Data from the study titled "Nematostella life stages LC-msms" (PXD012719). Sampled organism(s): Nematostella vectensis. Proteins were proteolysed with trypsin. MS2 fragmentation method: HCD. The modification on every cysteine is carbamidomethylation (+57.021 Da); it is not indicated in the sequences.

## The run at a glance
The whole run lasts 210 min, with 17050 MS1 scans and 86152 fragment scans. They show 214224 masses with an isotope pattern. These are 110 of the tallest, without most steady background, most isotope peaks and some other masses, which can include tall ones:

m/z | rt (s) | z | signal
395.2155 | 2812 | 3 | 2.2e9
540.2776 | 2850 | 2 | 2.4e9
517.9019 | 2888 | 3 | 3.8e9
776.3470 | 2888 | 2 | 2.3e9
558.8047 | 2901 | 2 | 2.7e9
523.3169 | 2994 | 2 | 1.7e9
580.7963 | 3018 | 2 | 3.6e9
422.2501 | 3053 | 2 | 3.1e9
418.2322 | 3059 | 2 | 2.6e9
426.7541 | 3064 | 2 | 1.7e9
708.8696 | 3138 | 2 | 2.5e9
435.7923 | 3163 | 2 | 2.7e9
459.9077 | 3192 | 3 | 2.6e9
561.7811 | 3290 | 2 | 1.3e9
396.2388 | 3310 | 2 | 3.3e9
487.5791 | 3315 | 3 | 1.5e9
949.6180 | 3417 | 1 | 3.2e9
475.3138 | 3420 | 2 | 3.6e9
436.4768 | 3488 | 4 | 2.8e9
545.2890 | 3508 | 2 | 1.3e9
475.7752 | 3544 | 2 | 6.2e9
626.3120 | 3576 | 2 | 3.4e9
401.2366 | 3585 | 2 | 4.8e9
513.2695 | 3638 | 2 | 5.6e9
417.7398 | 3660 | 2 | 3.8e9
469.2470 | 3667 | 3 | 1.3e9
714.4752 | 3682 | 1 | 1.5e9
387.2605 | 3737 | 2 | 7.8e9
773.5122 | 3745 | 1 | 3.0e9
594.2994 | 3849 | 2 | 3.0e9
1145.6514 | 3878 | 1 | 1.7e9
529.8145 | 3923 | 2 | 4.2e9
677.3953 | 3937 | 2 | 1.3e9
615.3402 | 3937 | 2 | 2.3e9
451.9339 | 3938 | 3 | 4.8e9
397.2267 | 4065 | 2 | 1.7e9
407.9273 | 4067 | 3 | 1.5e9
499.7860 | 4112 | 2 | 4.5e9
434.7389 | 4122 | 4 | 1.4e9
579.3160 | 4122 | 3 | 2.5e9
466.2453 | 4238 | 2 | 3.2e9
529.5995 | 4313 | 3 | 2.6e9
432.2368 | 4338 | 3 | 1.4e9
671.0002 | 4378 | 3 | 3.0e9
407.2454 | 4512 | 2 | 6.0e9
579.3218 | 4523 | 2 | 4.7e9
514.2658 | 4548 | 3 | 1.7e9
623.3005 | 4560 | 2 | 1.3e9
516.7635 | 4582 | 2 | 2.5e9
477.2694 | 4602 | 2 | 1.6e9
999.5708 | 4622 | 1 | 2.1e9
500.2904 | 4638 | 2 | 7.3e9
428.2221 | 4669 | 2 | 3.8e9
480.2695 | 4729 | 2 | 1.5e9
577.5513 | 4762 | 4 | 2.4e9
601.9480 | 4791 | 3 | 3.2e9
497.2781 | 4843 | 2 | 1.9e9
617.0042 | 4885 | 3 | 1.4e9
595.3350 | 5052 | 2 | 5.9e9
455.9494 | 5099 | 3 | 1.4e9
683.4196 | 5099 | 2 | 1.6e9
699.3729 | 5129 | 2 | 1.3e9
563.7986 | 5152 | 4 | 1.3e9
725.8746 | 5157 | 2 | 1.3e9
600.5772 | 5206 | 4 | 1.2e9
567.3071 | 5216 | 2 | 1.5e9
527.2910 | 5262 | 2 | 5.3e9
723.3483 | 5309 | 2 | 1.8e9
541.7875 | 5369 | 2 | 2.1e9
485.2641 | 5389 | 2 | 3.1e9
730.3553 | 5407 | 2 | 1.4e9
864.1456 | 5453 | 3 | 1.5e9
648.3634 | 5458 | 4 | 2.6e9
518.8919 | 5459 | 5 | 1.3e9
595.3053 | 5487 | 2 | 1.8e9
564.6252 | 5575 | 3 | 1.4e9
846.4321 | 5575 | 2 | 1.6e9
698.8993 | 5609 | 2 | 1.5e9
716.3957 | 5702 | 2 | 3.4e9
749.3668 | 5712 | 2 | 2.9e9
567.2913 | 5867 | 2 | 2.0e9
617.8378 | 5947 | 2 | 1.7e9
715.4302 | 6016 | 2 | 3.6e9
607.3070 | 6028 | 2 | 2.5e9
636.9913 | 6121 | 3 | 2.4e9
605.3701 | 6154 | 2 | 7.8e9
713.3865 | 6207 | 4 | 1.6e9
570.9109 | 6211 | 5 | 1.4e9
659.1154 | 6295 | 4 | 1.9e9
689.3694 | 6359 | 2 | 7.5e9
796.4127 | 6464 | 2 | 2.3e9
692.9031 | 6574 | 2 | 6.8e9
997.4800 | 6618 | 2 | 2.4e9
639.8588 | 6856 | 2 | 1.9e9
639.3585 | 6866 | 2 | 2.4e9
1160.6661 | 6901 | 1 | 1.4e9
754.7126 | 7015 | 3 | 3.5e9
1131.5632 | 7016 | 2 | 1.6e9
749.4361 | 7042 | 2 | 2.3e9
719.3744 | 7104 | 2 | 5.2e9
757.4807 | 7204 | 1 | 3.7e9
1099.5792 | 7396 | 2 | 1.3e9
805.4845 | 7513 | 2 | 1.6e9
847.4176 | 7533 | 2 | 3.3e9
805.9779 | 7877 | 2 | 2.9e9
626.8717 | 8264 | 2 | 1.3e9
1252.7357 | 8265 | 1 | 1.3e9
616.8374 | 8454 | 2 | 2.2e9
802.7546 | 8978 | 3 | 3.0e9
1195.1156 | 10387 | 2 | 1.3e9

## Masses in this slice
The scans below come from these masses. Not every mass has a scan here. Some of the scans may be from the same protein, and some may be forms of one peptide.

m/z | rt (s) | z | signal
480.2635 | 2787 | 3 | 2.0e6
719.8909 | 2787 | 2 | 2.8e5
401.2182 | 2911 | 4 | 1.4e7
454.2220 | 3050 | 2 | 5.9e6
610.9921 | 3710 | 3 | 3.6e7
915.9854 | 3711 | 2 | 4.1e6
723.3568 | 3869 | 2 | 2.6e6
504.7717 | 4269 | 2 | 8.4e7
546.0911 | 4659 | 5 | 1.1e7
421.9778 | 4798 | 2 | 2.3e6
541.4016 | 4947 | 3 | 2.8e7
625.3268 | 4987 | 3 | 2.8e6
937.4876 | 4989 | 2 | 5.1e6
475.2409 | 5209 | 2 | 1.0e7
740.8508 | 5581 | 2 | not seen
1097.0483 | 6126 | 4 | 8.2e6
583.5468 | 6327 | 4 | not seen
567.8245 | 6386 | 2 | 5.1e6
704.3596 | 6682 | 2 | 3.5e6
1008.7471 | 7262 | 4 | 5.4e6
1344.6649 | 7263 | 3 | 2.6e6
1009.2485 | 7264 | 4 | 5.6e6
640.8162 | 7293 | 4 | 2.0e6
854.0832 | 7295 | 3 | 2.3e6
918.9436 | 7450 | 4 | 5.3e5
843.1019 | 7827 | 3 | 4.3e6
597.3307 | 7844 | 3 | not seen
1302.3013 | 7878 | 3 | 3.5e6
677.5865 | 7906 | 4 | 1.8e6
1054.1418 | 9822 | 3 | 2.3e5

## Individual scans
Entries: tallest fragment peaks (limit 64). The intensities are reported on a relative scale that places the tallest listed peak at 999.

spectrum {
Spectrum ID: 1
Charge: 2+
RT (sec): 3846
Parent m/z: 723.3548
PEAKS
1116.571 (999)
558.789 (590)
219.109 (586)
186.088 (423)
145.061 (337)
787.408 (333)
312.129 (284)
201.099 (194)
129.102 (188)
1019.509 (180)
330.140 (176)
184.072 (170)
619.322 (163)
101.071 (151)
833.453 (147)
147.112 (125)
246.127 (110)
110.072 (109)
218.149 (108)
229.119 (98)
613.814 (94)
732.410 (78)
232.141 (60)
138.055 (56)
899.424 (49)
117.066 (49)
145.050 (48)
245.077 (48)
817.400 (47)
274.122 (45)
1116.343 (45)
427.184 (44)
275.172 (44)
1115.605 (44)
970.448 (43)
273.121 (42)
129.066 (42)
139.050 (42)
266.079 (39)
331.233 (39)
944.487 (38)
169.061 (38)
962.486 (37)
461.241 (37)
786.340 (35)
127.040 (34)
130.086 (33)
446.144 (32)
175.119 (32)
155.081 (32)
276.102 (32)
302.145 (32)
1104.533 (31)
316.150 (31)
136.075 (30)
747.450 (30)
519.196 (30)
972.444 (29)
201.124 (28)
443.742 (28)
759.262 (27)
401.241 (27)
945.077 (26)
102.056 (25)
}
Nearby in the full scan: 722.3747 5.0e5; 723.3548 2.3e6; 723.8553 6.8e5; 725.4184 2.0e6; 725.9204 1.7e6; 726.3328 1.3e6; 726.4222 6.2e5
Annotation: {"y1 +K": 147.112, "y2 +A": 218.149, "y3 +L": 331.233, "y5 +CQ": 619.322, "y6 +I": 732.410, "y7 +T": 833.453, "y8 +E": 962.486, "y9 +G": 1019.509, "y10 +P": 1116.571, "y10^2+": 558.789, "b2 +GS": 145.061, "b4 +GQ": 330.140, "y1-H2O": 129.102, "y1-NH3": 130.086, "y2-NH3": 201.124, "y8-H2O": 944.487, "y11-H2O^2+": 613.814, "b3-H2O": 184.072, "b4-H2O": 312.129, "a2": 117.066, "a4": 302.145, "internal PG": 155.081, "internal GQ": 186.088, "internal IC-CO": 246.127, "internal SGQ": 273.121, "internal IC": 274.122, "imm Q": 101.071, "imm E": 102.056}
Top candidate: GSGQPGETICQLAK
Est. probability: 99%

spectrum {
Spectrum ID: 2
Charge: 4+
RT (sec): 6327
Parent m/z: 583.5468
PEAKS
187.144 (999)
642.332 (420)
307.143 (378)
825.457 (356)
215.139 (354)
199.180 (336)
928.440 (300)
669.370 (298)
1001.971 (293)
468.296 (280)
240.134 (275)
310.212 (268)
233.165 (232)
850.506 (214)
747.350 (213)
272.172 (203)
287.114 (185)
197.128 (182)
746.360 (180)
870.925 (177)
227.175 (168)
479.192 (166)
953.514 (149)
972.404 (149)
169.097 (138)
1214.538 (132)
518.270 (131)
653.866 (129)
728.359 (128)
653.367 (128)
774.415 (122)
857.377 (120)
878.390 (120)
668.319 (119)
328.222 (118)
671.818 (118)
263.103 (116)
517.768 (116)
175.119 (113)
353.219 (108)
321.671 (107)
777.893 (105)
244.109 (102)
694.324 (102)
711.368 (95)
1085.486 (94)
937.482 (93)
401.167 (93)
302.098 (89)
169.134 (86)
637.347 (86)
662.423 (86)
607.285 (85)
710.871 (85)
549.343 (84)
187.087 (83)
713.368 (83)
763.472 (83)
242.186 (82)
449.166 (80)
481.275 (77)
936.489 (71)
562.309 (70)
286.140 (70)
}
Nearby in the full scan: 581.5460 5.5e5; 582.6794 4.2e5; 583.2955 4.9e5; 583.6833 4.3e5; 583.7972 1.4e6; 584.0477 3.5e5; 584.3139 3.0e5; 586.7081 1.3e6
Annotation: {"y2 +CK": 307.143, "y4 +GD": 479.192, "y5 +K": 607.285, "y6 +S": 694.324, "y7 +Y": 857.377, "y8 +D": 972.404, "y9 +I": 1085.486, "y10 +E": 1214.538, "y11^2+ +K": 671.818, "y12^2+ +L": 728.359, "y13^2+ +V": 777.893, "y15^2+ +AD": 870.925, "y16^2+ +D": 928.440, "y17^2+ +F": 1001.971, "y17^3+": 668.319, "b2 +IT": 215.139, "b3 +L": 328.222, "b2-H2O": 197.128, "b3-H2O": 310.212, "a2": 187.144, "internal LK": 242.186, "internal FD": 263.103, "internal ADV": 286.140, "internal DAD": 302.098, "internal DADV": 401.167, "internal FDAD": 449.166}
Top candidate: ITLFDADVLKEIDYSKGDCK selected as M+1
Est. probability: 99%

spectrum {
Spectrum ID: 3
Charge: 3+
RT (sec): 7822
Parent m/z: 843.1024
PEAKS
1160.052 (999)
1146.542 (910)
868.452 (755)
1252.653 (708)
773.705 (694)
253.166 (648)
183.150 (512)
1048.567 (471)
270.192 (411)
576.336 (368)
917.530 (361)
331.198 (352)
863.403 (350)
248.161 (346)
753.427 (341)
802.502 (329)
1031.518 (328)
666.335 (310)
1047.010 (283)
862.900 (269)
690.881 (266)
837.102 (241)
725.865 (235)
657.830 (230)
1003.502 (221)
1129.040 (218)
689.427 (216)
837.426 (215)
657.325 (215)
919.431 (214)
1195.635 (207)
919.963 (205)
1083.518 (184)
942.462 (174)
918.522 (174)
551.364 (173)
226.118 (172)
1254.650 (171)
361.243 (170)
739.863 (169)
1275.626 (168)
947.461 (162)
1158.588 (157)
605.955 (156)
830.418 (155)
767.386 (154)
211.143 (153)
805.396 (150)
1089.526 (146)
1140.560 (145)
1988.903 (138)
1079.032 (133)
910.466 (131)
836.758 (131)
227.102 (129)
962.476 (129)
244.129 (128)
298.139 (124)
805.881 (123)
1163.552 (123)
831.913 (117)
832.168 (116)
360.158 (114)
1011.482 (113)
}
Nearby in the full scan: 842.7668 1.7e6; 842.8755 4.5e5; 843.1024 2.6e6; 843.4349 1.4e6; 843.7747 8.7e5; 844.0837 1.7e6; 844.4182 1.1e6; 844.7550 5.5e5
Annotation: {"y2 +TK": 248.161, "y3 +L": 361.243, "y5 +SQ": 576.336, "y6 +L": 689.427, "y7 +L": 802.502, "y8 +D": 917.530, "y9 +M": 1048.567, "y10 +F": 1195.635, "y11 +G": 1252.653, "y12^2+ +K": 690.881, "y20^2+": 1129.040, "b2 +LR": 270.192, "b5 +PLA": 551.364, "b7 +SD": 753.427, "b8 +D": 868.452, "b9 +Y": 1031.518, "b10 +N[Deamidated]": 1146.542, "b12^2+ +KG": 666.335, "b13^2+ +F": 739.863, "b14^2+ +M": 805.396, "b15^2+ +D": 862.900, "b16^2+ +L": 919.431, "b19^2+ +LSQ": 1083.518, "b2-NH3": 253.166, "b12-H2O^2+": 657.325, "b12-NH3^2+": 657.830, "precursor-H2O^3+": 836.758, "precursor-NH3^3+": 837.102, "internal PL-CO": 183.150, "internal PL": 211.143, "internal N[Deamidated]K": 244.129, "internal MDL": 360.158, "b15^2+ isotope": 863.403}
Top candidate: LRPLASDDYN[Deamidated]KGFMDLLSQLTK selected as M+1
Est. probability: 90%

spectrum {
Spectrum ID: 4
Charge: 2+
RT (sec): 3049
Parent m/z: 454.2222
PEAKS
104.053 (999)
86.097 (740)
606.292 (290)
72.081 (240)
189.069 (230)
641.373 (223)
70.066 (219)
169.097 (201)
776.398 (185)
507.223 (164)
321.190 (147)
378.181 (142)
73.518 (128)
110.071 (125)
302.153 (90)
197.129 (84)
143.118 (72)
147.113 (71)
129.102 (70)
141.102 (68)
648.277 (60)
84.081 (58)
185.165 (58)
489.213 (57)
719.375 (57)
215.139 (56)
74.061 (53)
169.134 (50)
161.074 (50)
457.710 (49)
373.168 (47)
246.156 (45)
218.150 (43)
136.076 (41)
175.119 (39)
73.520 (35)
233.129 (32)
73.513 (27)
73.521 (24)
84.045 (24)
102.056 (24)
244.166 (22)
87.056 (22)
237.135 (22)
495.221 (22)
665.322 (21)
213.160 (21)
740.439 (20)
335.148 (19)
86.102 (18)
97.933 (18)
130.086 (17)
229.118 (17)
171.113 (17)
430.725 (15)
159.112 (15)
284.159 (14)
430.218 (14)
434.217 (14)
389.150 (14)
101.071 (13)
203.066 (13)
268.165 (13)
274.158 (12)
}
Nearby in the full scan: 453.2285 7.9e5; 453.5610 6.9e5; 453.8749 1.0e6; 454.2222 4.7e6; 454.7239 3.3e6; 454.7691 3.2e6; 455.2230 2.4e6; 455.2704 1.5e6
Annotation: {"y1 +K": 147.113, "y2 +A": 218.150, "y3 +C": 378.181, "y4 +E": 507.223, "y5 +V": 606.292, "y6 +I": 719.375, "y7 +G": 776.398, "b2 +MG": 189.069, "b3 +I": 302.153, "y1-H2O": 129.102, "y1-NH3": 130.086, "y4-H2O": 489.213, "a2": 161.074, "a3": 274.158, "internal GI-CO": 143.118, "internal GI": 171.113, "internal IV-CO": 185.165, "internal IV": 213.160, "internal VE": 229.118, "internal VEC": 389.150, "imm V": 72.081, "imm E-H2O": 84.045, "imm K-NH3": 84.081, "imm L/I": 86.097, "imm E": 102.056, "imm M": 104.053}
Top candidate: MGIVECAK
Est. probability: 99%

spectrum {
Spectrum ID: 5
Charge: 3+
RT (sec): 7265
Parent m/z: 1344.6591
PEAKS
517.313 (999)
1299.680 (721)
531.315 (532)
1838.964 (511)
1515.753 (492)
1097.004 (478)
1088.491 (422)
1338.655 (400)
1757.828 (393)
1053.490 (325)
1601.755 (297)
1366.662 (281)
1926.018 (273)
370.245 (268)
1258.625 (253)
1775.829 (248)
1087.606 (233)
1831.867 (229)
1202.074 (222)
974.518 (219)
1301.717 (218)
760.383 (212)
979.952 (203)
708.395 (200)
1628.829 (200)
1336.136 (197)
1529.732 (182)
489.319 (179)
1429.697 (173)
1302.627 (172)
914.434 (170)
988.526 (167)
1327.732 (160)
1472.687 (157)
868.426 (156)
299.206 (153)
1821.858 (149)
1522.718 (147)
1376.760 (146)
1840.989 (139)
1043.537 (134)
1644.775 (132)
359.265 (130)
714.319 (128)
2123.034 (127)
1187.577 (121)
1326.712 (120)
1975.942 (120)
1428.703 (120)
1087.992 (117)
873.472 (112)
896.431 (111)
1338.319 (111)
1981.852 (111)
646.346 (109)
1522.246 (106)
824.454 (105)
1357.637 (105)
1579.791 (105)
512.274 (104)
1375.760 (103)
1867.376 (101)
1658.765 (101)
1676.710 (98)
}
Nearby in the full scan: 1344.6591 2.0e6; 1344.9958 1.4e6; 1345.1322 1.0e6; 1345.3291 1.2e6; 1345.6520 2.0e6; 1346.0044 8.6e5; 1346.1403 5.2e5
Annotation: {"y3 +LVK": 359.265, "y5 +GD": 531.315, "y6 +D": 646.346, "y7 +N": 760.383, "y8 +L": 873.472, "y9 +T": 974.518, "y10 +I": 1087.606, "y12 +PD": 1299.680, "y13 +E": 1428.703, "y14 +S": 1515.753, "y15 +L": 1628.829, "y17 +PL": 1838.964, "y18 +S": 1926.018, "y27^2+": 1522.246, "y29^2+ +CI": 1658.765, "y31^2+ +PT": 1757.828, "b3 +KGI": 299.206, "b4 +A": 370.245, "b5 +F": 517.313, "b9": 988.526, "b16": 1821.858, "b17^2+ +H": 979.952, "b18^2+ +F": 1053.490, "b19^2+ +S": 1097.004, "b21^2+ +PL": 1202.074, "b22^2+ +L": 1258.625, "b24^2+ +SE": 1366.662, "b26^2+ +PD": 1472.687, "b15-NH3": 1644.775, "b19-H2O^2+": 1087.992, "b19-NH3^2+": 1088.491, "b24-H2O^2+": 1357.637, "a5": 489.319, "precursor-H2O^3+": 1338.319, "precursor-NH3^3+": 1338.655, "y13 isotope": 1429.697}
Top candidate: KGIAFPTCISVNNCVCHFSPLLSEPDITLNDGDLVK selected as M+1
Est. probability: 99%

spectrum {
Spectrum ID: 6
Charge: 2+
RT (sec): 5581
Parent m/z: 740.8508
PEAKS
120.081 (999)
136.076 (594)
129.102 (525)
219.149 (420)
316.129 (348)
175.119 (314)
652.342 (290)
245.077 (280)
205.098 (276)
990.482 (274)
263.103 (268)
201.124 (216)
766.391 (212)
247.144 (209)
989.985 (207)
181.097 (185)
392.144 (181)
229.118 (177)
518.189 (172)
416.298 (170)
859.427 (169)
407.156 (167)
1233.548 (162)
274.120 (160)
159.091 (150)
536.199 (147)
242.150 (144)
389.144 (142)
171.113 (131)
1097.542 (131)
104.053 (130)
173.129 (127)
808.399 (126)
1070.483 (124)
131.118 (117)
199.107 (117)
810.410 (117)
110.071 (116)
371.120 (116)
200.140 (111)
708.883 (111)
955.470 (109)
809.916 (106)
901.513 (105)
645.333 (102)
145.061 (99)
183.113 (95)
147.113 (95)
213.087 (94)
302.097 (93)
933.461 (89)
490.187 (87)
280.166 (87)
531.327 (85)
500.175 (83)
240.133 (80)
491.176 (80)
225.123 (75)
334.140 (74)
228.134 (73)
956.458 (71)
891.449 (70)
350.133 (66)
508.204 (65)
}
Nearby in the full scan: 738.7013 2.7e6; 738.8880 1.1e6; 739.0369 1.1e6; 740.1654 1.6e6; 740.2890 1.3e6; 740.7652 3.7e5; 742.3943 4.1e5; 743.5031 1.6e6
Annotation: {"y1 +R": 175.119, "y5": 645.333, "y6 +Y": 808.399, "y7 +F": 955.470, "y8 +D": 1070.483, "y9 +Y": 1233.548, "b2 +FV": 247.144, "a2": 219.149, "internal YQD": 407.156, "imm F": 120.081, "imm Y": 136.076}
Top candidate: FVYDFYQDQVR selected as M+1
Est. probability: 90%

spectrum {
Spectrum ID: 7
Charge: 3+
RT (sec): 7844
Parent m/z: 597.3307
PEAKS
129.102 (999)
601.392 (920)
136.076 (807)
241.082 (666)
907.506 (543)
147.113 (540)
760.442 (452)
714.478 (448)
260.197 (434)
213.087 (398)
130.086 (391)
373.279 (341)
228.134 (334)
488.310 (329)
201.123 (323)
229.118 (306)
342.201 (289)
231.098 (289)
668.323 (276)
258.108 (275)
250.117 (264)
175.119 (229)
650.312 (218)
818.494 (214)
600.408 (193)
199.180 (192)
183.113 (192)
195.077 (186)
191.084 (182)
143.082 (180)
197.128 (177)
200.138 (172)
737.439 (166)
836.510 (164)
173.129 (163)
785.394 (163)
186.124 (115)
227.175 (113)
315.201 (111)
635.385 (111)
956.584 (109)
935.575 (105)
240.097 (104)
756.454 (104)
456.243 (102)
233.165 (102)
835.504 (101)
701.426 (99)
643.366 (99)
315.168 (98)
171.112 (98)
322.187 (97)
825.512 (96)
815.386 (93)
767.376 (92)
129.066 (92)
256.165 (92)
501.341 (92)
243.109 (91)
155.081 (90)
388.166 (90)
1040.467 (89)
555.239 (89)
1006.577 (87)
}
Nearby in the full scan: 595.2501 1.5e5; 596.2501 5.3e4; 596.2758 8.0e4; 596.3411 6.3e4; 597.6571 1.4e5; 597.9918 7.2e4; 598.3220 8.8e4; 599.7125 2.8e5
Annotation: {"y1 +K": 147.113, "y2 +L": 260.197, "y3 +I": 373.279, "y4 +D": 488.310, "y5 +L": 601.392, "y6 +L": 714.478, "y8 +NQ": 956.584, "y12^2+": 701.426, "y1-H2O": 129.102, "y1-NH3": 130.086, "y7-NH3": 825.512, "b2-H2O": 241.082, "b5-H2O": 555.239, "b6-H2O": 668.323, "b7-H2O": 815.386, "a2": 231.098, "internal EGK": 315.168, "internal LLD": 342.201}
Top candidate: EEEGKLFNQLLDILK selected as M+1
Est. probability: 99%

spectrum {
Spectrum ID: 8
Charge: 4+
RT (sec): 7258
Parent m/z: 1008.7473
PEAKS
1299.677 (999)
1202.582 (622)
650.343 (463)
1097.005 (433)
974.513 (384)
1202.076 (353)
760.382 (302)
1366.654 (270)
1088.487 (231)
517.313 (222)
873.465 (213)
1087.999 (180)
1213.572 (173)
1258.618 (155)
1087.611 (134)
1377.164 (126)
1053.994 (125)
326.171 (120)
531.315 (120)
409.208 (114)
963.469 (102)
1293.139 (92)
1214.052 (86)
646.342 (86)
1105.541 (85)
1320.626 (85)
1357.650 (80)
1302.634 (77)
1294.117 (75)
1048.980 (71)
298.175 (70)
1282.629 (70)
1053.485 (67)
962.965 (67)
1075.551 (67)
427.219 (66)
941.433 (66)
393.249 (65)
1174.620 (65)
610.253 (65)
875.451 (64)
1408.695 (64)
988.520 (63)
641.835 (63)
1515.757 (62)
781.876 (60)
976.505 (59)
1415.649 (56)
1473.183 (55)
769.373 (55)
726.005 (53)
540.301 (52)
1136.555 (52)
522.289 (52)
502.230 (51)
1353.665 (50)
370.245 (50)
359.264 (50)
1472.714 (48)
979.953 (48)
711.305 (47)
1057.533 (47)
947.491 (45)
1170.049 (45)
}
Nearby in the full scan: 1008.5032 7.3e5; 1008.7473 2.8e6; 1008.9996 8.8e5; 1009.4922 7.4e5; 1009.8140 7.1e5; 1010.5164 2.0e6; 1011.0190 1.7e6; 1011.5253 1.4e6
Annotation: {"y3 +LVK": 359.264, "y5 +GD": 531.315, "y6 +D": 646.342, "y7 +N": 760.382, "y8 +L": 873.465, "y9 +T": 974.513, "y10 +I": 1087.611, "y12 +PD": 1299.677, "y12^2+": 650.343, "y14 +SE": 1515.757, "y34^3+": 1282.629, "b4": 370.245, "b5 +F": 517.313, "b8 +PTC": 875.451, "b9 +I": 988.520, "b10 +S": 1075.551, "b11 +V": 1174.620, "b14^2+ +NNC": 781.876, "b17^2+ +VCH": 979.953, "b18^2+ +F": 1053.485, "b19^2+ +S": 1097.005, "b21^2+ +PL": 1202.076, "b22^2+ +L": 1258.618, "b24^2+ +SE": 1366.654, "y12-NH3^2+": 641.835, "b19-H2O^2+": 1087.999, "b19-NH3^2+": 1088.487, "b23-H2O^2+": 1293.139, "b24-H2O^2+": 1357.650, "internal SPL": 298.175, "internal PDI": 326.171, "internal LSEP": 427.219, "internal PLLSE": 540.301, "b18^2+ isotope": 1053.994, "b21^2+ isotope": 1202.582}
Top candidate: KGIAFPTCISVNNCVCHFSPLLSEPDITLNDGDLVK selected as M+1
Est. probability: 99%

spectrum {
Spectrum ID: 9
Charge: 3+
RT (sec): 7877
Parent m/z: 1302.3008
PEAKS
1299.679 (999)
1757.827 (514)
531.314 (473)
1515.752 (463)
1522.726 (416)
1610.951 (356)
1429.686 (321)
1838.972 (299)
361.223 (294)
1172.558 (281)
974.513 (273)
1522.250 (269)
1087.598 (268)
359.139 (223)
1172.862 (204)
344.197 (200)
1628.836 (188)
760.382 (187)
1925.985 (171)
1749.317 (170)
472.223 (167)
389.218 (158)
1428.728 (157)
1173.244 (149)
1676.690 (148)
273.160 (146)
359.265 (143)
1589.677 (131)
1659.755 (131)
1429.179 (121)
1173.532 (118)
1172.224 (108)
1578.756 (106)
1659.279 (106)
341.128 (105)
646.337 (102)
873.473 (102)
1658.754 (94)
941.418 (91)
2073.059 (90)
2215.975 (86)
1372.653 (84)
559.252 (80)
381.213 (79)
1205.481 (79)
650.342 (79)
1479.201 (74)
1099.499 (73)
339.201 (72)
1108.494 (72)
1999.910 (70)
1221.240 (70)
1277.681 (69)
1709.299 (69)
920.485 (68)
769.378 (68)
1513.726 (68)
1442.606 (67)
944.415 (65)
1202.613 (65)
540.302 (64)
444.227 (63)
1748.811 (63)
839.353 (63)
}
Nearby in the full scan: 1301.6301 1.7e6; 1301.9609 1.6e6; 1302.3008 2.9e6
Annotation: {"y3 +LVK": 359.265, "y5 +GD": 531.314, "y6 +D": 646.337, "y7 +N": 760.382, "y8 +L": 873.473, "y9 +T": 974.513, "y10 +I": 1087.598, "y11 +D": 1202.613, "y12 +P": 1299.679, "y12^2+": 650.342, "y13 +E": 1428.728, "y14 +S": 1515.752, "y15 +L": 1628.836, "y17 +PL": 1838.972, "y18 +S": 1925.985, "y19 +F": 2073.059, "y25^2+": 1429.179, "y27^2+ +SV": 1522.250, "y28^2+ +I": 1578.756, "y30^2+ +TC": 1709.299, "y31^2+ +P": 1757.827, "y32^3+ +F": 1221.240, "b4": 389.218, "y27-NH3^2+": 1513.726, "y31-H2O^2+": 1748.811, "y31-NH3^2+": 1749.317, "a4": 361.223, "internal PTC-H2O": 341.128, "internal PTC": 359.139, "internal PTCI": 472.223, "internal PLLSE": 540.302, "internal PTCIS": 559.252, "y25^2+ isotope": 1429.686}
Top candidate: GIAFPTCISVNNCVCHFSPLLSEPDITLNDGDLVK selected as M+2
Est. probability: 95%

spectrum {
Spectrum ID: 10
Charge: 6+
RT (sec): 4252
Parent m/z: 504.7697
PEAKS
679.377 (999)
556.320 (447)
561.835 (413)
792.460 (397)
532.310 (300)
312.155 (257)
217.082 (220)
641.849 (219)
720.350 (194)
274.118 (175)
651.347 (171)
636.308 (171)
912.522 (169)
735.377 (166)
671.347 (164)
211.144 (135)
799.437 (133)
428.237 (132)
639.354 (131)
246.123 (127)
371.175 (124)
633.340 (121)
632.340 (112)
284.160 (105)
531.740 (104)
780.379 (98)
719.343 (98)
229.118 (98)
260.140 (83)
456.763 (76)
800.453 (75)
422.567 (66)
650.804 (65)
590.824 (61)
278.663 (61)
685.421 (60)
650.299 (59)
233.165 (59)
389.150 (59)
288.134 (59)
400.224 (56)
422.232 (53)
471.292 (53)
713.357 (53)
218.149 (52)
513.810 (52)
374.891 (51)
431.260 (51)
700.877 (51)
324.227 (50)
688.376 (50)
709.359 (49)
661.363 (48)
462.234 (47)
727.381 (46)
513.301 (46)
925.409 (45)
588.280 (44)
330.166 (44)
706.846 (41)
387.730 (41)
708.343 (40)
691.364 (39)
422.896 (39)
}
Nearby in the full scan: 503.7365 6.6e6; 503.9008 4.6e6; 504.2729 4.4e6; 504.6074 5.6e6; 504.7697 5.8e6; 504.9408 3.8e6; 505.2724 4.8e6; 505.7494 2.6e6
Annotation: {"y7": 925.409, "y8^2+ +H": 531.740, "y9^2+ +I": 588.280}
Top candidate: YPSTRPLGVRPSEPPLVIHDMVHMHR selected as M+2
Est. probability: 60%
Close rivals: something else, 40%

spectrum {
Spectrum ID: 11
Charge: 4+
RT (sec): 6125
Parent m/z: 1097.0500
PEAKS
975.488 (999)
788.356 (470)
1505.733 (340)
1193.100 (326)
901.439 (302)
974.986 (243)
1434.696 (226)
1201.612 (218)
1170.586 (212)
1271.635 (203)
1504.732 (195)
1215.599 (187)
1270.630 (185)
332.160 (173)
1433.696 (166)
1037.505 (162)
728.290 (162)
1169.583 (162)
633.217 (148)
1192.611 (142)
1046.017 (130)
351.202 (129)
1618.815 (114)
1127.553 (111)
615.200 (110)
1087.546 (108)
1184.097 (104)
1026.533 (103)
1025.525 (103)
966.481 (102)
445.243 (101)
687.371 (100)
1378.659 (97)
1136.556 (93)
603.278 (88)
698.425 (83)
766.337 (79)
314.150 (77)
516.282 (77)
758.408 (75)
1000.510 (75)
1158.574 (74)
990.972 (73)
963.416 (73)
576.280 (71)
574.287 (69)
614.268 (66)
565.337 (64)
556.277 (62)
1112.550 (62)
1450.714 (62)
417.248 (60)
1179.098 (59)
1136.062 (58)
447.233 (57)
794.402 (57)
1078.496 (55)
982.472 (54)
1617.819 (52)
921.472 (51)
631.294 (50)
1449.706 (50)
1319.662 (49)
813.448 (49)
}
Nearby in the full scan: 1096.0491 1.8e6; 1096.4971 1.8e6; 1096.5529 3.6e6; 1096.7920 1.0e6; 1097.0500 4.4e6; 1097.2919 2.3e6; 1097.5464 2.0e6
Annotation: {"y3 +WNK": 447.233, "y4 +E": 576.280, "y6 +PD": 788.356, "y7 +L": 901.439, "y8 +V": 1000.510, "y10 +GT": 1158.574, "y11 +G": 1215.599, "y12 +Y": 1378.659, "y13 +A": 1449.706, "y18^2+": 990.972, "b5": 631.294, "b18^2+": 1046.017, "b21^2+ +PTI": 1201.612, "y27-H2O^2+": 1505.733, "y29-H2O^2+": 1618.815, "b5-NH3": 614.268, "b13-NH3": 1450.714, "b14-NH3^2+": 794.402, "b18-NH3^2+": 1037.505, "b20-H2O^2+": 1136.062, "b20-NH3^2+": 1136.556, "b21-H2O^2+": 1192.611, "b21-NH3^2+": 1193.100, "internal PYA": 332.160, "internal PSSPYA": 603.278}
Top candidate: QHVHEPGDEVLIIHTQEQPTIPSSPYAYGGTVLPDEWNK selected as M+3
Est. probability: 90%

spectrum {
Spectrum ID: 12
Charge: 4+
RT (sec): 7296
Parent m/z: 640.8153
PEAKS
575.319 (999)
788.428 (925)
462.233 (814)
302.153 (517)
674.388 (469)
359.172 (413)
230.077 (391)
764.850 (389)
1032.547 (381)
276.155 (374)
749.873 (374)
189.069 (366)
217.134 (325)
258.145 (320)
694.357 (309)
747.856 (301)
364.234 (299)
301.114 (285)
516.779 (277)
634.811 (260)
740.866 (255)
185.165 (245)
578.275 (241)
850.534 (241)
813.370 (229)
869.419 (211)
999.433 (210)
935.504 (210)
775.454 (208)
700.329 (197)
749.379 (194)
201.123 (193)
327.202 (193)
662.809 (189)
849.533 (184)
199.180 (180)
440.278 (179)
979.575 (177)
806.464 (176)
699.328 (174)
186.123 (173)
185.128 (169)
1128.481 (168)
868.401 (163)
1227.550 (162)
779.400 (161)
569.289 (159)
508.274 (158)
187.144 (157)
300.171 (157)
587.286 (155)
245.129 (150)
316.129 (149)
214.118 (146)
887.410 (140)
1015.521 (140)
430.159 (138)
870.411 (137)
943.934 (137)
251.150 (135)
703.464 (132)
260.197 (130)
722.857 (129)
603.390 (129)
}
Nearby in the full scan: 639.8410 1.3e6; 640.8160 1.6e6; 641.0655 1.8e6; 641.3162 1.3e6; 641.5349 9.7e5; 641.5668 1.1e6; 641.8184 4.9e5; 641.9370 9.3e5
Annotation: {"y2 +EK": 276.155, "y3 +W": 462.233, "y4 +L": 575.319, "y5 +V": 674.388, "y6 +N": 788.428, "y7 +F": 935.504, "y8 +P": 1032.547, "y8^2+": 516.779, "b2 +MG": 189.069, "b3 +I": 302.153, "b10^2+": 578.275, "b11^2+ +L": 634.811, "b12^2+ +M": 700.329, "b13^2+ +E": 764.850, "b14^2+ +P": 813.370, "b16^2+ +FN": 943.934, "y2-H2O": 258.145, "y8-NH3": 1015.521, "y11-H2O^2+": 694.357, "internal NV-CO": 186.123, "internal NV": 214.118, "internal LM": 245.129, "internal LW": 300.171, "internal WE": 316.129, "internal NVL": 327.202, "internal PFN": 359.172}
Top candidate: MGIVECAKHELMEPFNVLWEK
Est. probability: 99%

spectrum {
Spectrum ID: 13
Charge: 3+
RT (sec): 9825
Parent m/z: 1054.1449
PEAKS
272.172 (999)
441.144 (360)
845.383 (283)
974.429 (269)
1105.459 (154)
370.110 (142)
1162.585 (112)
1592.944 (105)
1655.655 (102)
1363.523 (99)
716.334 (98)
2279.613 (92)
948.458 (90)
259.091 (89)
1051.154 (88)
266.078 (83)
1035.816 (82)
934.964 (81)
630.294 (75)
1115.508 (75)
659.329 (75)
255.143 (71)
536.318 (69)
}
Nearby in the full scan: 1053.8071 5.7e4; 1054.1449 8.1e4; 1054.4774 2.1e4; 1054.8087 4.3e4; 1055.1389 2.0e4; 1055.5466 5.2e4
Annotation: {"y2 +PR": 272.172, "y6": 716.334, "y7 +E": 845.383, "y8 +E": 974.429, "y9 +M": 1105.459, "y13": 1655.655, "b9": 948.458, "b11 +TL": 1162.585, "y2-NH3": 255.143, "internal EE": 259.091}
Top candidate: GIDSPYLMATLIDIYEEEMEENNSEPR selected as M+2
Est. probability: 90%

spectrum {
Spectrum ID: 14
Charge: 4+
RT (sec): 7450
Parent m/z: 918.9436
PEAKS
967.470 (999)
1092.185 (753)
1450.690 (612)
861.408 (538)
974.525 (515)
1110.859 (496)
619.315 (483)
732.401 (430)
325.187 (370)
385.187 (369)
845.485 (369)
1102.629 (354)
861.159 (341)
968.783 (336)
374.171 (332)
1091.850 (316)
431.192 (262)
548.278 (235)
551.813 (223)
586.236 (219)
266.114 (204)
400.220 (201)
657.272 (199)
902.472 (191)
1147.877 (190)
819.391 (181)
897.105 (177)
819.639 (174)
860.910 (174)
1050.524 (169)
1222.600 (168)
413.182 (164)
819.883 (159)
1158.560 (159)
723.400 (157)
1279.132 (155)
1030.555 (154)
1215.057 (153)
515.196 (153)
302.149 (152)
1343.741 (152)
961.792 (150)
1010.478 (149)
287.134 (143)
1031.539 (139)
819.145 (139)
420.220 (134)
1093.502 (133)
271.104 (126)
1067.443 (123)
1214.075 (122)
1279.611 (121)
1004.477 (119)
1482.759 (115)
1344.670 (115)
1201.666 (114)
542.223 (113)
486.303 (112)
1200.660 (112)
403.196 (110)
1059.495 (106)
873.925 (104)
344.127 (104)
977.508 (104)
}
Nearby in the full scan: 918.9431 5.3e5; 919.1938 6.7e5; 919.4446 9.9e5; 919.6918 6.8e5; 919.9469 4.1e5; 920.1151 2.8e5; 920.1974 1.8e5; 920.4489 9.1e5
Annotation: {"y4": 420.220, "y5 +Q": 548.278, "y6 +A": 619.315, "y7 +L": 732.401, "y8 +I": 845.485, "y9 +E": 974.525, "y10 +K": 1102.629, "y10^2+": 551.813, "y13^2+ +ETI": 723.400, "y18^2+": 1050.524, "y20^2+ +SE": 1158.560, "y21^2+ +Q": 1222.600, "y22^2+ +I": 1279.132, "y25^2+ +PDM": 1450.690, "y25^3+": 967.470, "y26^3+ +E": 1010.478, "y27^3+ +F": 1059.495, "y28^3+ +P": 1091.850, "y29^3+ +G": 1110.859, "b4": 400.220, "y4-NH3": 403.196, "y21-NH3^2+": 1214.075, "b3-H2O": 325.187, "internal TQG": 287.134, "internal GPF": 302.149, "internal PDM": 344.127, "internal PFE": 374.171, "internal GPFE": 431.192, "y28^3+ isotope": 1092.185}
Top candidate: ITQGPFEPDMIQSEHCIEDETIKEILAQSASR
Est. probability: 99%

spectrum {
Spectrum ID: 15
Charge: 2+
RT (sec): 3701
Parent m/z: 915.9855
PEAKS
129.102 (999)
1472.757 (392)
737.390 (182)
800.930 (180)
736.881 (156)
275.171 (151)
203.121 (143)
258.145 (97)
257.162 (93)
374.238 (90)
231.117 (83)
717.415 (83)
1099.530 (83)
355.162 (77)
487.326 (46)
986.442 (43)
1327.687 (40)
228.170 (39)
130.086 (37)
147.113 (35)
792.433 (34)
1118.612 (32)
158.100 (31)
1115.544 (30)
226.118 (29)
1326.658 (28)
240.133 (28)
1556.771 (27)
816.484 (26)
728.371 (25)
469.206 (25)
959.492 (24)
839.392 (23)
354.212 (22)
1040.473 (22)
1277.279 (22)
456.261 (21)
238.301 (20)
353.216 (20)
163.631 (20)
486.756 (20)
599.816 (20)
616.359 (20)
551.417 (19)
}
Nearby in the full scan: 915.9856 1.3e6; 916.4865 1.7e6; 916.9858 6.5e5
Annotation: {"y1 +K": 147.113, "y2 +Q": 275.171, "y3 +V": 374.238, "y4 +L": 487.326, "y5 +E": 616.359, "y6 +T": 717.415, "y7 +V": 816.484, "y10 +NST": 1118.612, "y14": 1472.757, "y14^2+": 736.881, "y15^2+ +K": 800.930, "b2 +MV": 231.117, "b4 +KP": 456.261, "y1-H2O": 129.102, "y1-NH3": 130.086, "y2-H2O": 257.162, "y2-NH3": 258.145, "y14-NH3^2+": 728.371, "a2": 203.121, "internal PGA": 226.118, "internal VK": 228.170, "internal KPGA": 354.212, "internal PGAE": 355.162, "internal PGAEN": 469.206}
Top candidate: MVKPGAENSTVTELVQK
Est. probability: 99%

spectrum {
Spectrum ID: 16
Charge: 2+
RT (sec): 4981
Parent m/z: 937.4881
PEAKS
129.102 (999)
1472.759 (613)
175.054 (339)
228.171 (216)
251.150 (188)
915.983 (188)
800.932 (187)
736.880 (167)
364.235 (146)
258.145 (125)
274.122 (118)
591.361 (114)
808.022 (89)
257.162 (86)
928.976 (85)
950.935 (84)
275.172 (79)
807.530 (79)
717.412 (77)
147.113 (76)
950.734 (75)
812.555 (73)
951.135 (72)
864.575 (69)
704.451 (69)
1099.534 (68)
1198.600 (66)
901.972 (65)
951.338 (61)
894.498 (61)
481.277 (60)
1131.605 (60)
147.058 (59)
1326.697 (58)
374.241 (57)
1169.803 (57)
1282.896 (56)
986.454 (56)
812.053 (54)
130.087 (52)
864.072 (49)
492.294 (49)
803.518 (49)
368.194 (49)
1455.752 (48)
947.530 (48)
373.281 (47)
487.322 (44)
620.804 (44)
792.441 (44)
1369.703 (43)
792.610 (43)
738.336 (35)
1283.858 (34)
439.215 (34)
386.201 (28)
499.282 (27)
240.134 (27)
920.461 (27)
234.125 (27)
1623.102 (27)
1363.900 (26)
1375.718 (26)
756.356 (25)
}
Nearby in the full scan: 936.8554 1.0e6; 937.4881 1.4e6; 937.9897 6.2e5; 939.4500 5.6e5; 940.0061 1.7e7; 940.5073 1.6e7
Against scan 15, the neutral mass is about 43.01 Da heavier. Recurring here: that scan's y1, y2, y3, y4, y6, y14, y14^2+ and y15^2+. Shifted by that mass: that scan's b2 to 274.122.
Annotation: {"y1 +K": 147.113, "y2 +Q": 275.172, "y3 +V": 374.241, "y4 +L": 487.322, "y6 +TE": 717.412, "y13": 1375.718, "y14 +P": 1472.759, "y14^2+": 736.880, "y15^2+ +K": 800.932, "b1 +[Carbamyl]-M": 175.054, "b2 +V": 274.122, "y1-H2O": 129.102, "y1-NH3": 130.087, "y2-H2O": 257.162, "y2-NH3": 258.145, "b12-H2O^2+": 620.804, "a1": 147.058, "precursor-NH3^2+": 928.976}
Top candidate: [Carbamyl]-MVKPGAENSTVTELVQK
Est. probability: 85%
Close rivals: something else, 15%

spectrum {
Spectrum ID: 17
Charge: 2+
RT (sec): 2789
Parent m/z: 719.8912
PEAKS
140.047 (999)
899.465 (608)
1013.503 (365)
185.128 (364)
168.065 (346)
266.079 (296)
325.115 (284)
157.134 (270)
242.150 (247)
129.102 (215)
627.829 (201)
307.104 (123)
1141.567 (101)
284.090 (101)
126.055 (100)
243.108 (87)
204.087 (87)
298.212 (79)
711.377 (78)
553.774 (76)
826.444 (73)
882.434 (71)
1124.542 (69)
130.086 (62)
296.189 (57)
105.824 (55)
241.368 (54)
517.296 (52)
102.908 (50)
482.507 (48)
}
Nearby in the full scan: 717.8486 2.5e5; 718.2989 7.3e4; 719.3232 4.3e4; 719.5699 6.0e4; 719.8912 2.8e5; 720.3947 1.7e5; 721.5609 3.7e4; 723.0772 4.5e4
Annotation: {"y7": 899.465, "y8 +N": 1013.503, "y9 +Q": 1141.567, "y10^2+ +I": 627.829, "b2 +AI": 185.128, "b3 +I": 298.212, "y1-H2O": 129.102, "y1-NH3": 130.086, "y7-NH3": 882.434, "y9-NH3": 1124.542, "a2": 157.134, "precursor-NH3^2+": 711.377, "internal IQ": 242.150, "internal QN": 243.108}
Top candidate: AIIQNPNEQQRK
Est. probability: 90%

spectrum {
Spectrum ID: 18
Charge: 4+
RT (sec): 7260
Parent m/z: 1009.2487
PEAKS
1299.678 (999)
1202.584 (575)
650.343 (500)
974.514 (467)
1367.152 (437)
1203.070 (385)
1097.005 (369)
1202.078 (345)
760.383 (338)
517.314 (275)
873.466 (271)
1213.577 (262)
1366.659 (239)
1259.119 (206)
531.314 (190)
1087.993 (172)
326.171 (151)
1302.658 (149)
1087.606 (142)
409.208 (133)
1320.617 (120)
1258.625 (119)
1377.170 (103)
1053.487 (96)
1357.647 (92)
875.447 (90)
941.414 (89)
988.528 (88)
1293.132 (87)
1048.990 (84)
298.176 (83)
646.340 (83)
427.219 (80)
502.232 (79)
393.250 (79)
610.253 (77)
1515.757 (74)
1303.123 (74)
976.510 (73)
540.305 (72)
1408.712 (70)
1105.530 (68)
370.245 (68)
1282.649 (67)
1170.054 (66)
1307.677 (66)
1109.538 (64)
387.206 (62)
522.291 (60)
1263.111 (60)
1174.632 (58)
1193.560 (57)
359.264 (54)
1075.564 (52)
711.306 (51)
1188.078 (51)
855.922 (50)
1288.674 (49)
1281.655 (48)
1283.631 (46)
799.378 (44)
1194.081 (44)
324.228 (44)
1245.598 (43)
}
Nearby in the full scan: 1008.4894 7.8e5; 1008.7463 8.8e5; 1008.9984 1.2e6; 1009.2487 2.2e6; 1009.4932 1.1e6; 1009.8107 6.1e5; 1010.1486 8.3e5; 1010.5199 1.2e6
Annotation: {"y3 +LVK": 359.264, "y5 +GD": 531.314, "y6 +D": 646.340, "y7 +N": 760.383, "y8 +L": 873.466, "y9 +T": 974.514, "y10 +I": 1087.606, "y12 +PD": 1299.678, "y12^2+": 650.343, "y14 +SE": 1515.757, "b4": 370.245, "b5 +F": 517.314, "b8 +PTC": 875.447, "b9 +I": 988.528, "b10 +S": 1075.564, "b11 +V": 1174.632, "b12 +N": 1288.674, "b18^2+": 1053.487, "b19^2+ +S": 1097.005, "b21^2+ +PL": 1202.078, "b22^2+ +L": 1258.625, "b24^2+ +SE": 1366.659, "y12-NH3": 1282.649, "b19-H2O^2+": 1087.993, "b21-NH3^2+": 1193.560, "b23-H2O^2+": 1293.132, "b24-H2O^2+": 1357.647, "internal SPL": 298.176, "internal PLL": 324.228, "internal PDI": 326.171, "internal LSEP": 427.219, "internal PLLSE": 540.305, "b21^2+ isotope": 1202.584, "b22^2+ isotope": 1259.119, "b24^2+ isotope": 1367.152}
Top candidate: KGIAFPTCISVNNCVCHFSPLLSEPDITLNDGDLVK selected as M+3
Est. probability: 99%

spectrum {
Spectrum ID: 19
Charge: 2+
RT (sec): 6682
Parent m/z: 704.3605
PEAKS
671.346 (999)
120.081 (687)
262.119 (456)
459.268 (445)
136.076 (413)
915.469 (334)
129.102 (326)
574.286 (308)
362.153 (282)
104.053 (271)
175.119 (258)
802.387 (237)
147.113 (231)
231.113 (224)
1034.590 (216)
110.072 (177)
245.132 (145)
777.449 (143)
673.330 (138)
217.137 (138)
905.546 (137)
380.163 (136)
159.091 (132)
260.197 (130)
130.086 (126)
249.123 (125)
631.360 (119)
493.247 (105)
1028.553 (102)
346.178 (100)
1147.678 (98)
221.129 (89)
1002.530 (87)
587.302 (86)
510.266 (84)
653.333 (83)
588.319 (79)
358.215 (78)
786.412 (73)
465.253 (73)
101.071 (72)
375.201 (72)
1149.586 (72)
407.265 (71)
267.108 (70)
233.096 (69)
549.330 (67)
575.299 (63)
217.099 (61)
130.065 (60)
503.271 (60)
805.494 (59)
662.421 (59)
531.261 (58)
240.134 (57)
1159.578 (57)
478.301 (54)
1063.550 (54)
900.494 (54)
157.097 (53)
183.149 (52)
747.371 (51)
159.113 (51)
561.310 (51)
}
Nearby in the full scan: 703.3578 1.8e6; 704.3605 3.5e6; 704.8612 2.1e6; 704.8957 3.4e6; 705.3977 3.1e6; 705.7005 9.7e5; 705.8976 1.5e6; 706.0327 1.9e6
Annotation: {"y1 +R": 175.119, "y4 +GNI": 459.268, "y5 +N[Deamidated]": 574.286, "y6 +P": 671.346, "y7 +M": 802.387, "y8 +L": 915.469, "y9 +L": 1028.553, "b2 +FT": 249.123, "b3 +M": 380.163, "b4 +L": 493.247, "b2-H2O": 231.113, "b3-H2O": 362.153, "b5-H2O": 588.319, "a2": 221.129, "a4": 465.253, "internal ML-CO": 217.137, "internal TM": 233.096, "internal ML": 245.132, "internal TML": 346.178, "internal MLL": 358.215, "imm M": 104.053, "imm F": 120.081}
Top candidate: FTMLLMPN[Deamidated]GNIR
Est. probability: 99%

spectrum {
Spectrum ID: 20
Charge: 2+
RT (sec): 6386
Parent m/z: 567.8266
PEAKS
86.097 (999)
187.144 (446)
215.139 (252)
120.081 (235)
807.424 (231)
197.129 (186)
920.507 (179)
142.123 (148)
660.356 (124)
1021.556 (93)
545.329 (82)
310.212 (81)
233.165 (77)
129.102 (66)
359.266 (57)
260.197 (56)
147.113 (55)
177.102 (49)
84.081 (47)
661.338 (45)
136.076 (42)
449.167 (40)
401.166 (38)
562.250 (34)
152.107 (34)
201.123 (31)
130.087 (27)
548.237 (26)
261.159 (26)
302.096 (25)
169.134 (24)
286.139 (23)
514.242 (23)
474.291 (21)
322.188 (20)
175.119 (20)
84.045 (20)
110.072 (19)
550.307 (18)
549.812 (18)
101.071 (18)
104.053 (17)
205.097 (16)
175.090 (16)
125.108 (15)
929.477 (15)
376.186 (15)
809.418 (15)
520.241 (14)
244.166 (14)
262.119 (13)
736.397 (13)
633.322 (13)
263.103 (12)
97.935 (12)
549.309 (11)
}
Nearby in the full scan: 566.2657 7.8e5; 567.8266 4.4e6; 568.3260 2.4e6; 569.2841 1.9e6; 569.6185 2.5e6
Annotation: {"y1 +K": 147.113, "y2 +L": 260.197, "y3 +V": 359.266, "y4 +D": 474.291, "y5 +A": 545.329, "y6 +D": 660.356, "y7 +F": 807.424, "y8 +L": 920.507, "y9 +T": 1021.556, "b2 +IT": 215.139, "y1-H2O": 129.102, "y1-NH3": 130.087, "b2-H2O": 197.129, "b3-H2O": 310.212, "a2": 187.144, "internal LF-CO": 233.165, "internal LF": 261.159, "internal FD": 263.103, "internal ADV": 286.139, "internal DAD": 302.096, "internal LFD": 376.186, "internal DADV": 401.166, "internal FDAD": 449.167, "imm K-NH3": 84.081, "imm L/I": 86.097, "imm F": 120.081}
Top candidate: ITLFDADVLK
Est. probability: 99%

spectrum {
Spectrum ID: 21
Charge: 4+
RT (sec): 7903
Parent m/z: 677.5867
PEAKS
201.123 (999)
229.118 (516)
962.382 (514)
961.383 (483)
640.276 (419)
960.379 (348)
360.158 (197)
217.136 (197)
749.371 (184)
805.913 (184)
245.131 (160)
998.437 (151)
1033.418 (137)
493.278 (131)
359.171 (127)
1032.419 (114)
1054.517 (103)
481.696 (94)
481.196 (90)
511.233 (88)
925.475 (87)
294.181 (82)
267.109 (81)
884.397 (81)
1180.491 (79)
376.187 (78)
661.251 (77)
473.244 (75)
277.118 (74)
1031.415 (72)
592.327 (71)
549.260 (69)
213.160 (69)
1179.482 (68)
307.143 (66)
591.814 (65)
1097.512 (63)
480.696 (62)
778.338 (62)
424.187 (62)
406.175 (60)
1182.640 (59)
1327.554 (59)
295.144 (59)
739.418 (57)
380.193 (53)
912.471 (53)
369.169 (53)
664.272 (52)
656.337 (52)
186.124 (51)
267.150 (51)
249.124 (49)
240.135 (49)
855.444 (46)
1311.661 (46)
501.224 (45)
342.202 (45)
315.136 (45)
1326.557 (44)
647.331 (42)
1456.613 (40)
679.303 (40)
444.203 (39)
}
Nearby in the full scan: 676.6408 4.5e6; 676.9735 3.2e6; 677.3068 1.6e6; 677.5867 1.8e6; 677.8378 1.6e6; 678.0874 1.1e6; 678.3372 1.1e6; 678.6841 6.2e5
Annotation: {"y2 +FK": 294.181, "y4 +AQ": 493.278, "y6 +FV": 739.418, "y8 +GE": 925.475, "y9 +E": 1054.517, "y10^2+ +K": 591.814, "y11 +E": 1311.661, "y11^2+": 656.337, "y12^2+ +W": 749.371, "y13^2+ +L": 805.913, "y14^2+ +V": 855.444, "y15^2+ +N": 912.471, "b2 +HE": 267.109, "b3 +L": 380.193, "b4 +M": 511.233, "b5 +E": 640.276, "b6^2+ +P": 369.169, "b7 +F": 884.397, "b8 +N": 998.437, "b9 +V": 1097.512, "b9^2+": 549.260, "y11-H2O^2+": 647.331, "b6-H2O^2+": 360.158, "internal PFN": 359.171, "internal EFV": 376.187}
Top candidate: HELMEPFNVLWEKEGEFVAQFK
Est. probability: 99%

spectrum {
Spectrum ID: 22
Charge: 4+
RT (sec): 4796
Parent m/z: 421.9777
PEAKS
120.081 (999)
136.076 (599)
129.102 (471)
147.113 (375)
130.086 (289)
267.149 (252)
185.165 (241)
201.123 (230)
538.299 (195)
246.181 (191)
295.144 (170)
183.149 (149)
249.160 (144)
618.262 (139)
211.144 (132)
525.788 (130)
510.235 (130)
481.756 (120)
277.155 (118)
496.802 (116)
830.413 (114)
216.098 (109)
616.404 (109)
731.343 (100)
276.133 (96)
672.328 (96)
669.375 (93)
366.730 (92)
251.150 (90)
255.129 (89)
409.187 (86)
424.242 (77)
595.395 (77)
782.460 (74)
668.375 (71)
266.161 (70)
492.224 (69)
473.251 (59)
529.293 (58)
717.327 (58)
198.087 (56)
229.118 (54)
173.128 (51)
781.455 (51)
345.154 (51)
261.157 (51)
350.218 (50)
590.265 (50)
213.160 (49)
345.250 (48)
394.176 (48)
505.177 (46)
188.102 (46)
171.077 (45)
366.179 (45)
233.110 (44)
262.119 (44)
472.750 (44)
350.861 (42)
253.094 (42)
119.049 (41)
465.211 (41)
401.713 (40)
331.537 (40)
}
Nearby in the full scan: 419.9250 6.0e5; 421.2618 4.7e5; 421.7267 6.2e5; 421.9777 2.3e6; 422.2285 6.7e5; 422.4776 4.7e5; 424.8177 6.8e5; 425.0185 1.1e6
Annotation: {"y1 +K": 147.113, "y2 +V": 246.181, "y3 +V": 345.250, "y3^2+": 173.128, "y5 +HL": 595.395, "y6^2+ +H": 366.730, "y7^2+ +D": 424.242, "y8^2+ +D": 481.756, "y9^2+ +L": 538.299, "b2 +FF": 295.144, "b3 +N": 409.187, "b4 +T": 510.235, "y1-H2O": 129.102, "y1-NH3": 130.086, "y8-H2O^2+": 472.750, "y9-H2O^2+": 529.293, "b4-H2O": 492.224, "a2": 267.149, "internal VL-CO": 185.165, "internal NT-CO": 188.102, "internal NT-H2O": 198.087, "internal TV": 201.123, "internal VL": 213.160, "internal NT": 216.098, "internal LD": 229.118, "internal HL": 251.150, "internal DH": 253.094, "internal FN": 262.119, "internal HLV": 350.218, "internal DDHH": 505.177, "imm F": 120.081, "y8-H2O^2+ isotope": 473.251}
Top candidate: FFNTVLDDHHLVVK selected as M+1
Est. probability: 99%

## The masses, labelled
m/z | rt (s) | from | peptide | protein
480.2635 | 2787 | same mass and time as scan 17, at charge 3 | AIIQNPNEQQRK | Peptidase M24 domain-containing protein (A7SKM1)
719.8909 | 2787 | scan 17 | AIIQNPNEQQRK | Peptidase M24 domain-containing protein (A7SKM1)
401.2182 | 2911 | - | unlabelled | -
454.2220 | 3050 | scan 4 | MGIVECAK | Peptidase M24 domain-containing protein (A7SKM1)
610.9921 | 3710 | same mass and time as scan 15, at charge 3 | MVKPGAENSTVTELVQK | Peptidase M24 domain-containing protein (A7SKM1)
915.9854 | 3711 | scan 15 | MVKPGAENSTVTELVQK | Peptidase M24 domain-containing protein (A7SKM1)
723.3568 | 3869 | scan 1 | GSGQPGETICQLAK | UspA domain-containing protein (A7RUS8)
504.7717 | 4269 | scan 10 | YPSTRPLGVRPSEPPLVIHDMVHMHR selected as M+2 (uncertain) | RNA helicase aquarius (A7SMW5), if the peptide is right
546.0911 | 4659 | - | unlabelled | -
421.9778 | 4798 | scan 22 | FFNTVLDDHHLVVK selected as M+1 | RNA helicase aquarius (A7SMW5)
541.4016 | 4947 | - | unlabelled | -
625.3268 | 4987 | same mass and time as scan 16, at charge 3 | [Carbamyl]-MVKPGAENSTVTELVQK | Peptidase M24 domain-containing protein (A7SKM1)
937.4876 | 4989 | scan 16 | [Carbamyl]-MVKPGAENSTVTELVQK | Peptidase M24 domain-containing protein (A7SKM1)
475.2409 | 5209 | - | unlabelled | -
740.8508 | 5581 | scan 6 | FVYDFYQDQVR selected as M+1 | RNA helicase aquarius (A7SMW5)
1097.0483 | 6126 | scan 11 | QHVHEPGDEVLIIHTQEQPTIPSSPYAYGGTVLPDEWNK selected as M+3 | UspA domain-containing protein (A7RUS8)
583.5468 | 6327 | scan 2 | ITLFDADVLKEIDYSKGDCK selected as M+1 | Glucosamine 6-phosphate N-acetyltransferase (A7S7U8)
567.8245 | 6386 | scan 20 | ITLFDADVLK | Glucosamine 6-phosphate N-acetyltransferase (A7S7U8)
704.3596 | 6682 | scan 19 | FTMLLMPN[Deamidated]GNIR | Peptidase M24 domain-containing protein (A7SKM1)
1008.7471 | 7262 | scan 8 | KGIAFPTCISVNNCVCHFSPLLSEPDITLNDGDLVK selected as M+1 | Peptidase M24 domain-containing protein (A7SKM1)
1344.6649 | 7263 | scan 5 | KGIAFPTCISVNNCVCHFSPLLSEPDITLNDGDLVK selected as M+1 | Peptidase M24 domain-containing protein (A7SKM1)
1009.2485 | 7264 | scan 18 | KGIAFPTCISVNNCVCHFSPLLSEPDITLNDGDLVK selected as M+3 | Peptidase M24 domain-containing protein (A7SKM1)
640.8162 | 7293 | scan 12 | MGIVECAKHELMEPFNVLWEK | Peptidase M24 domain-containing protein (A7SKM1)
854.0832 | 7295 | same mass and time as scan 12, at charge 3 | MGIVECAKHELMEPFNVLWEK | Peptidase M24 domain-containing protein (A7SKM1)
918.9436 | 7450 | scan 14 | ITQGPFEPDMIQSEHCIEDETIKEILAQSASR | Peptidase M24 domain-containing protein (A7SKM1)
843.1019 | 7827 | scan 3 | LRPLASDDYN[Deamidated]KGFMDLLSQLTK selected as M+1 | Glucosamine 6-phosphate N-acetyltransferase (A7S7U8)
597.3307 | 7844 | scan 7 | EEEGKLFNQLLDILK selected as M+1 | RNA helicase aquarius (A7SMW5)
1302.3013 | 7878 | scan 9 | GIAFPTCISVNNCVCHFSPLLSEPDITLNDGDLVK selected as M+2 | Peptidase M24 domain-containing protein (A7SKM1)
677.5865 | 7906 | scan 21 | HELMEPFNVLWEKEGEFVAQFK | Peptidase M24 domain-containing protein (A7SKM1)
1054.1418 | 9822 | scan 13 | GIDSPYLMATLIDIYEEEMEENNSEPR selected as M+2 | Protein farnesyltransferase/geranylgeranyltransferase type-1 subunit alpha (A7RH36)

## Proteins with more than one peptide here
- Scans 1 and 11: 2 peptides of UspA domain-containing protein (NEMVEDRAFT_v1g236658, A7RUS8). These scans cover residues 28-66 and 98-111 of its 160 residues.
- Scans 2, 3 and 20: 3 peptides of Glucosamine 6-phosphate N-acetyltransferase (NEMVEDRAFT_v1g107874, A7S7U8). These scans cover residues 4-23 and 40-61 of its 185 residues.
- Scans 4, 5, 8, 9, 12, 14, 15, 16, 17, 18, 19 and 21: 9 peptides of Peptidase M24 domain-containing protein (NEMVEDRAFT_v1g171629, A7SKM1). These scans cover residues 76-111, 160-176, 204-215 and 294-367 of its 397 residues.
- Scans 6, 7 and 22: 3 peptides of RNA helicase aquarius (NEMVEDRAFT_v1g172247, A7SMW5). These scans cover residues 246-259, 269-283 and 1334-1344 of its 1406 residues. Scan 10 may belong here too.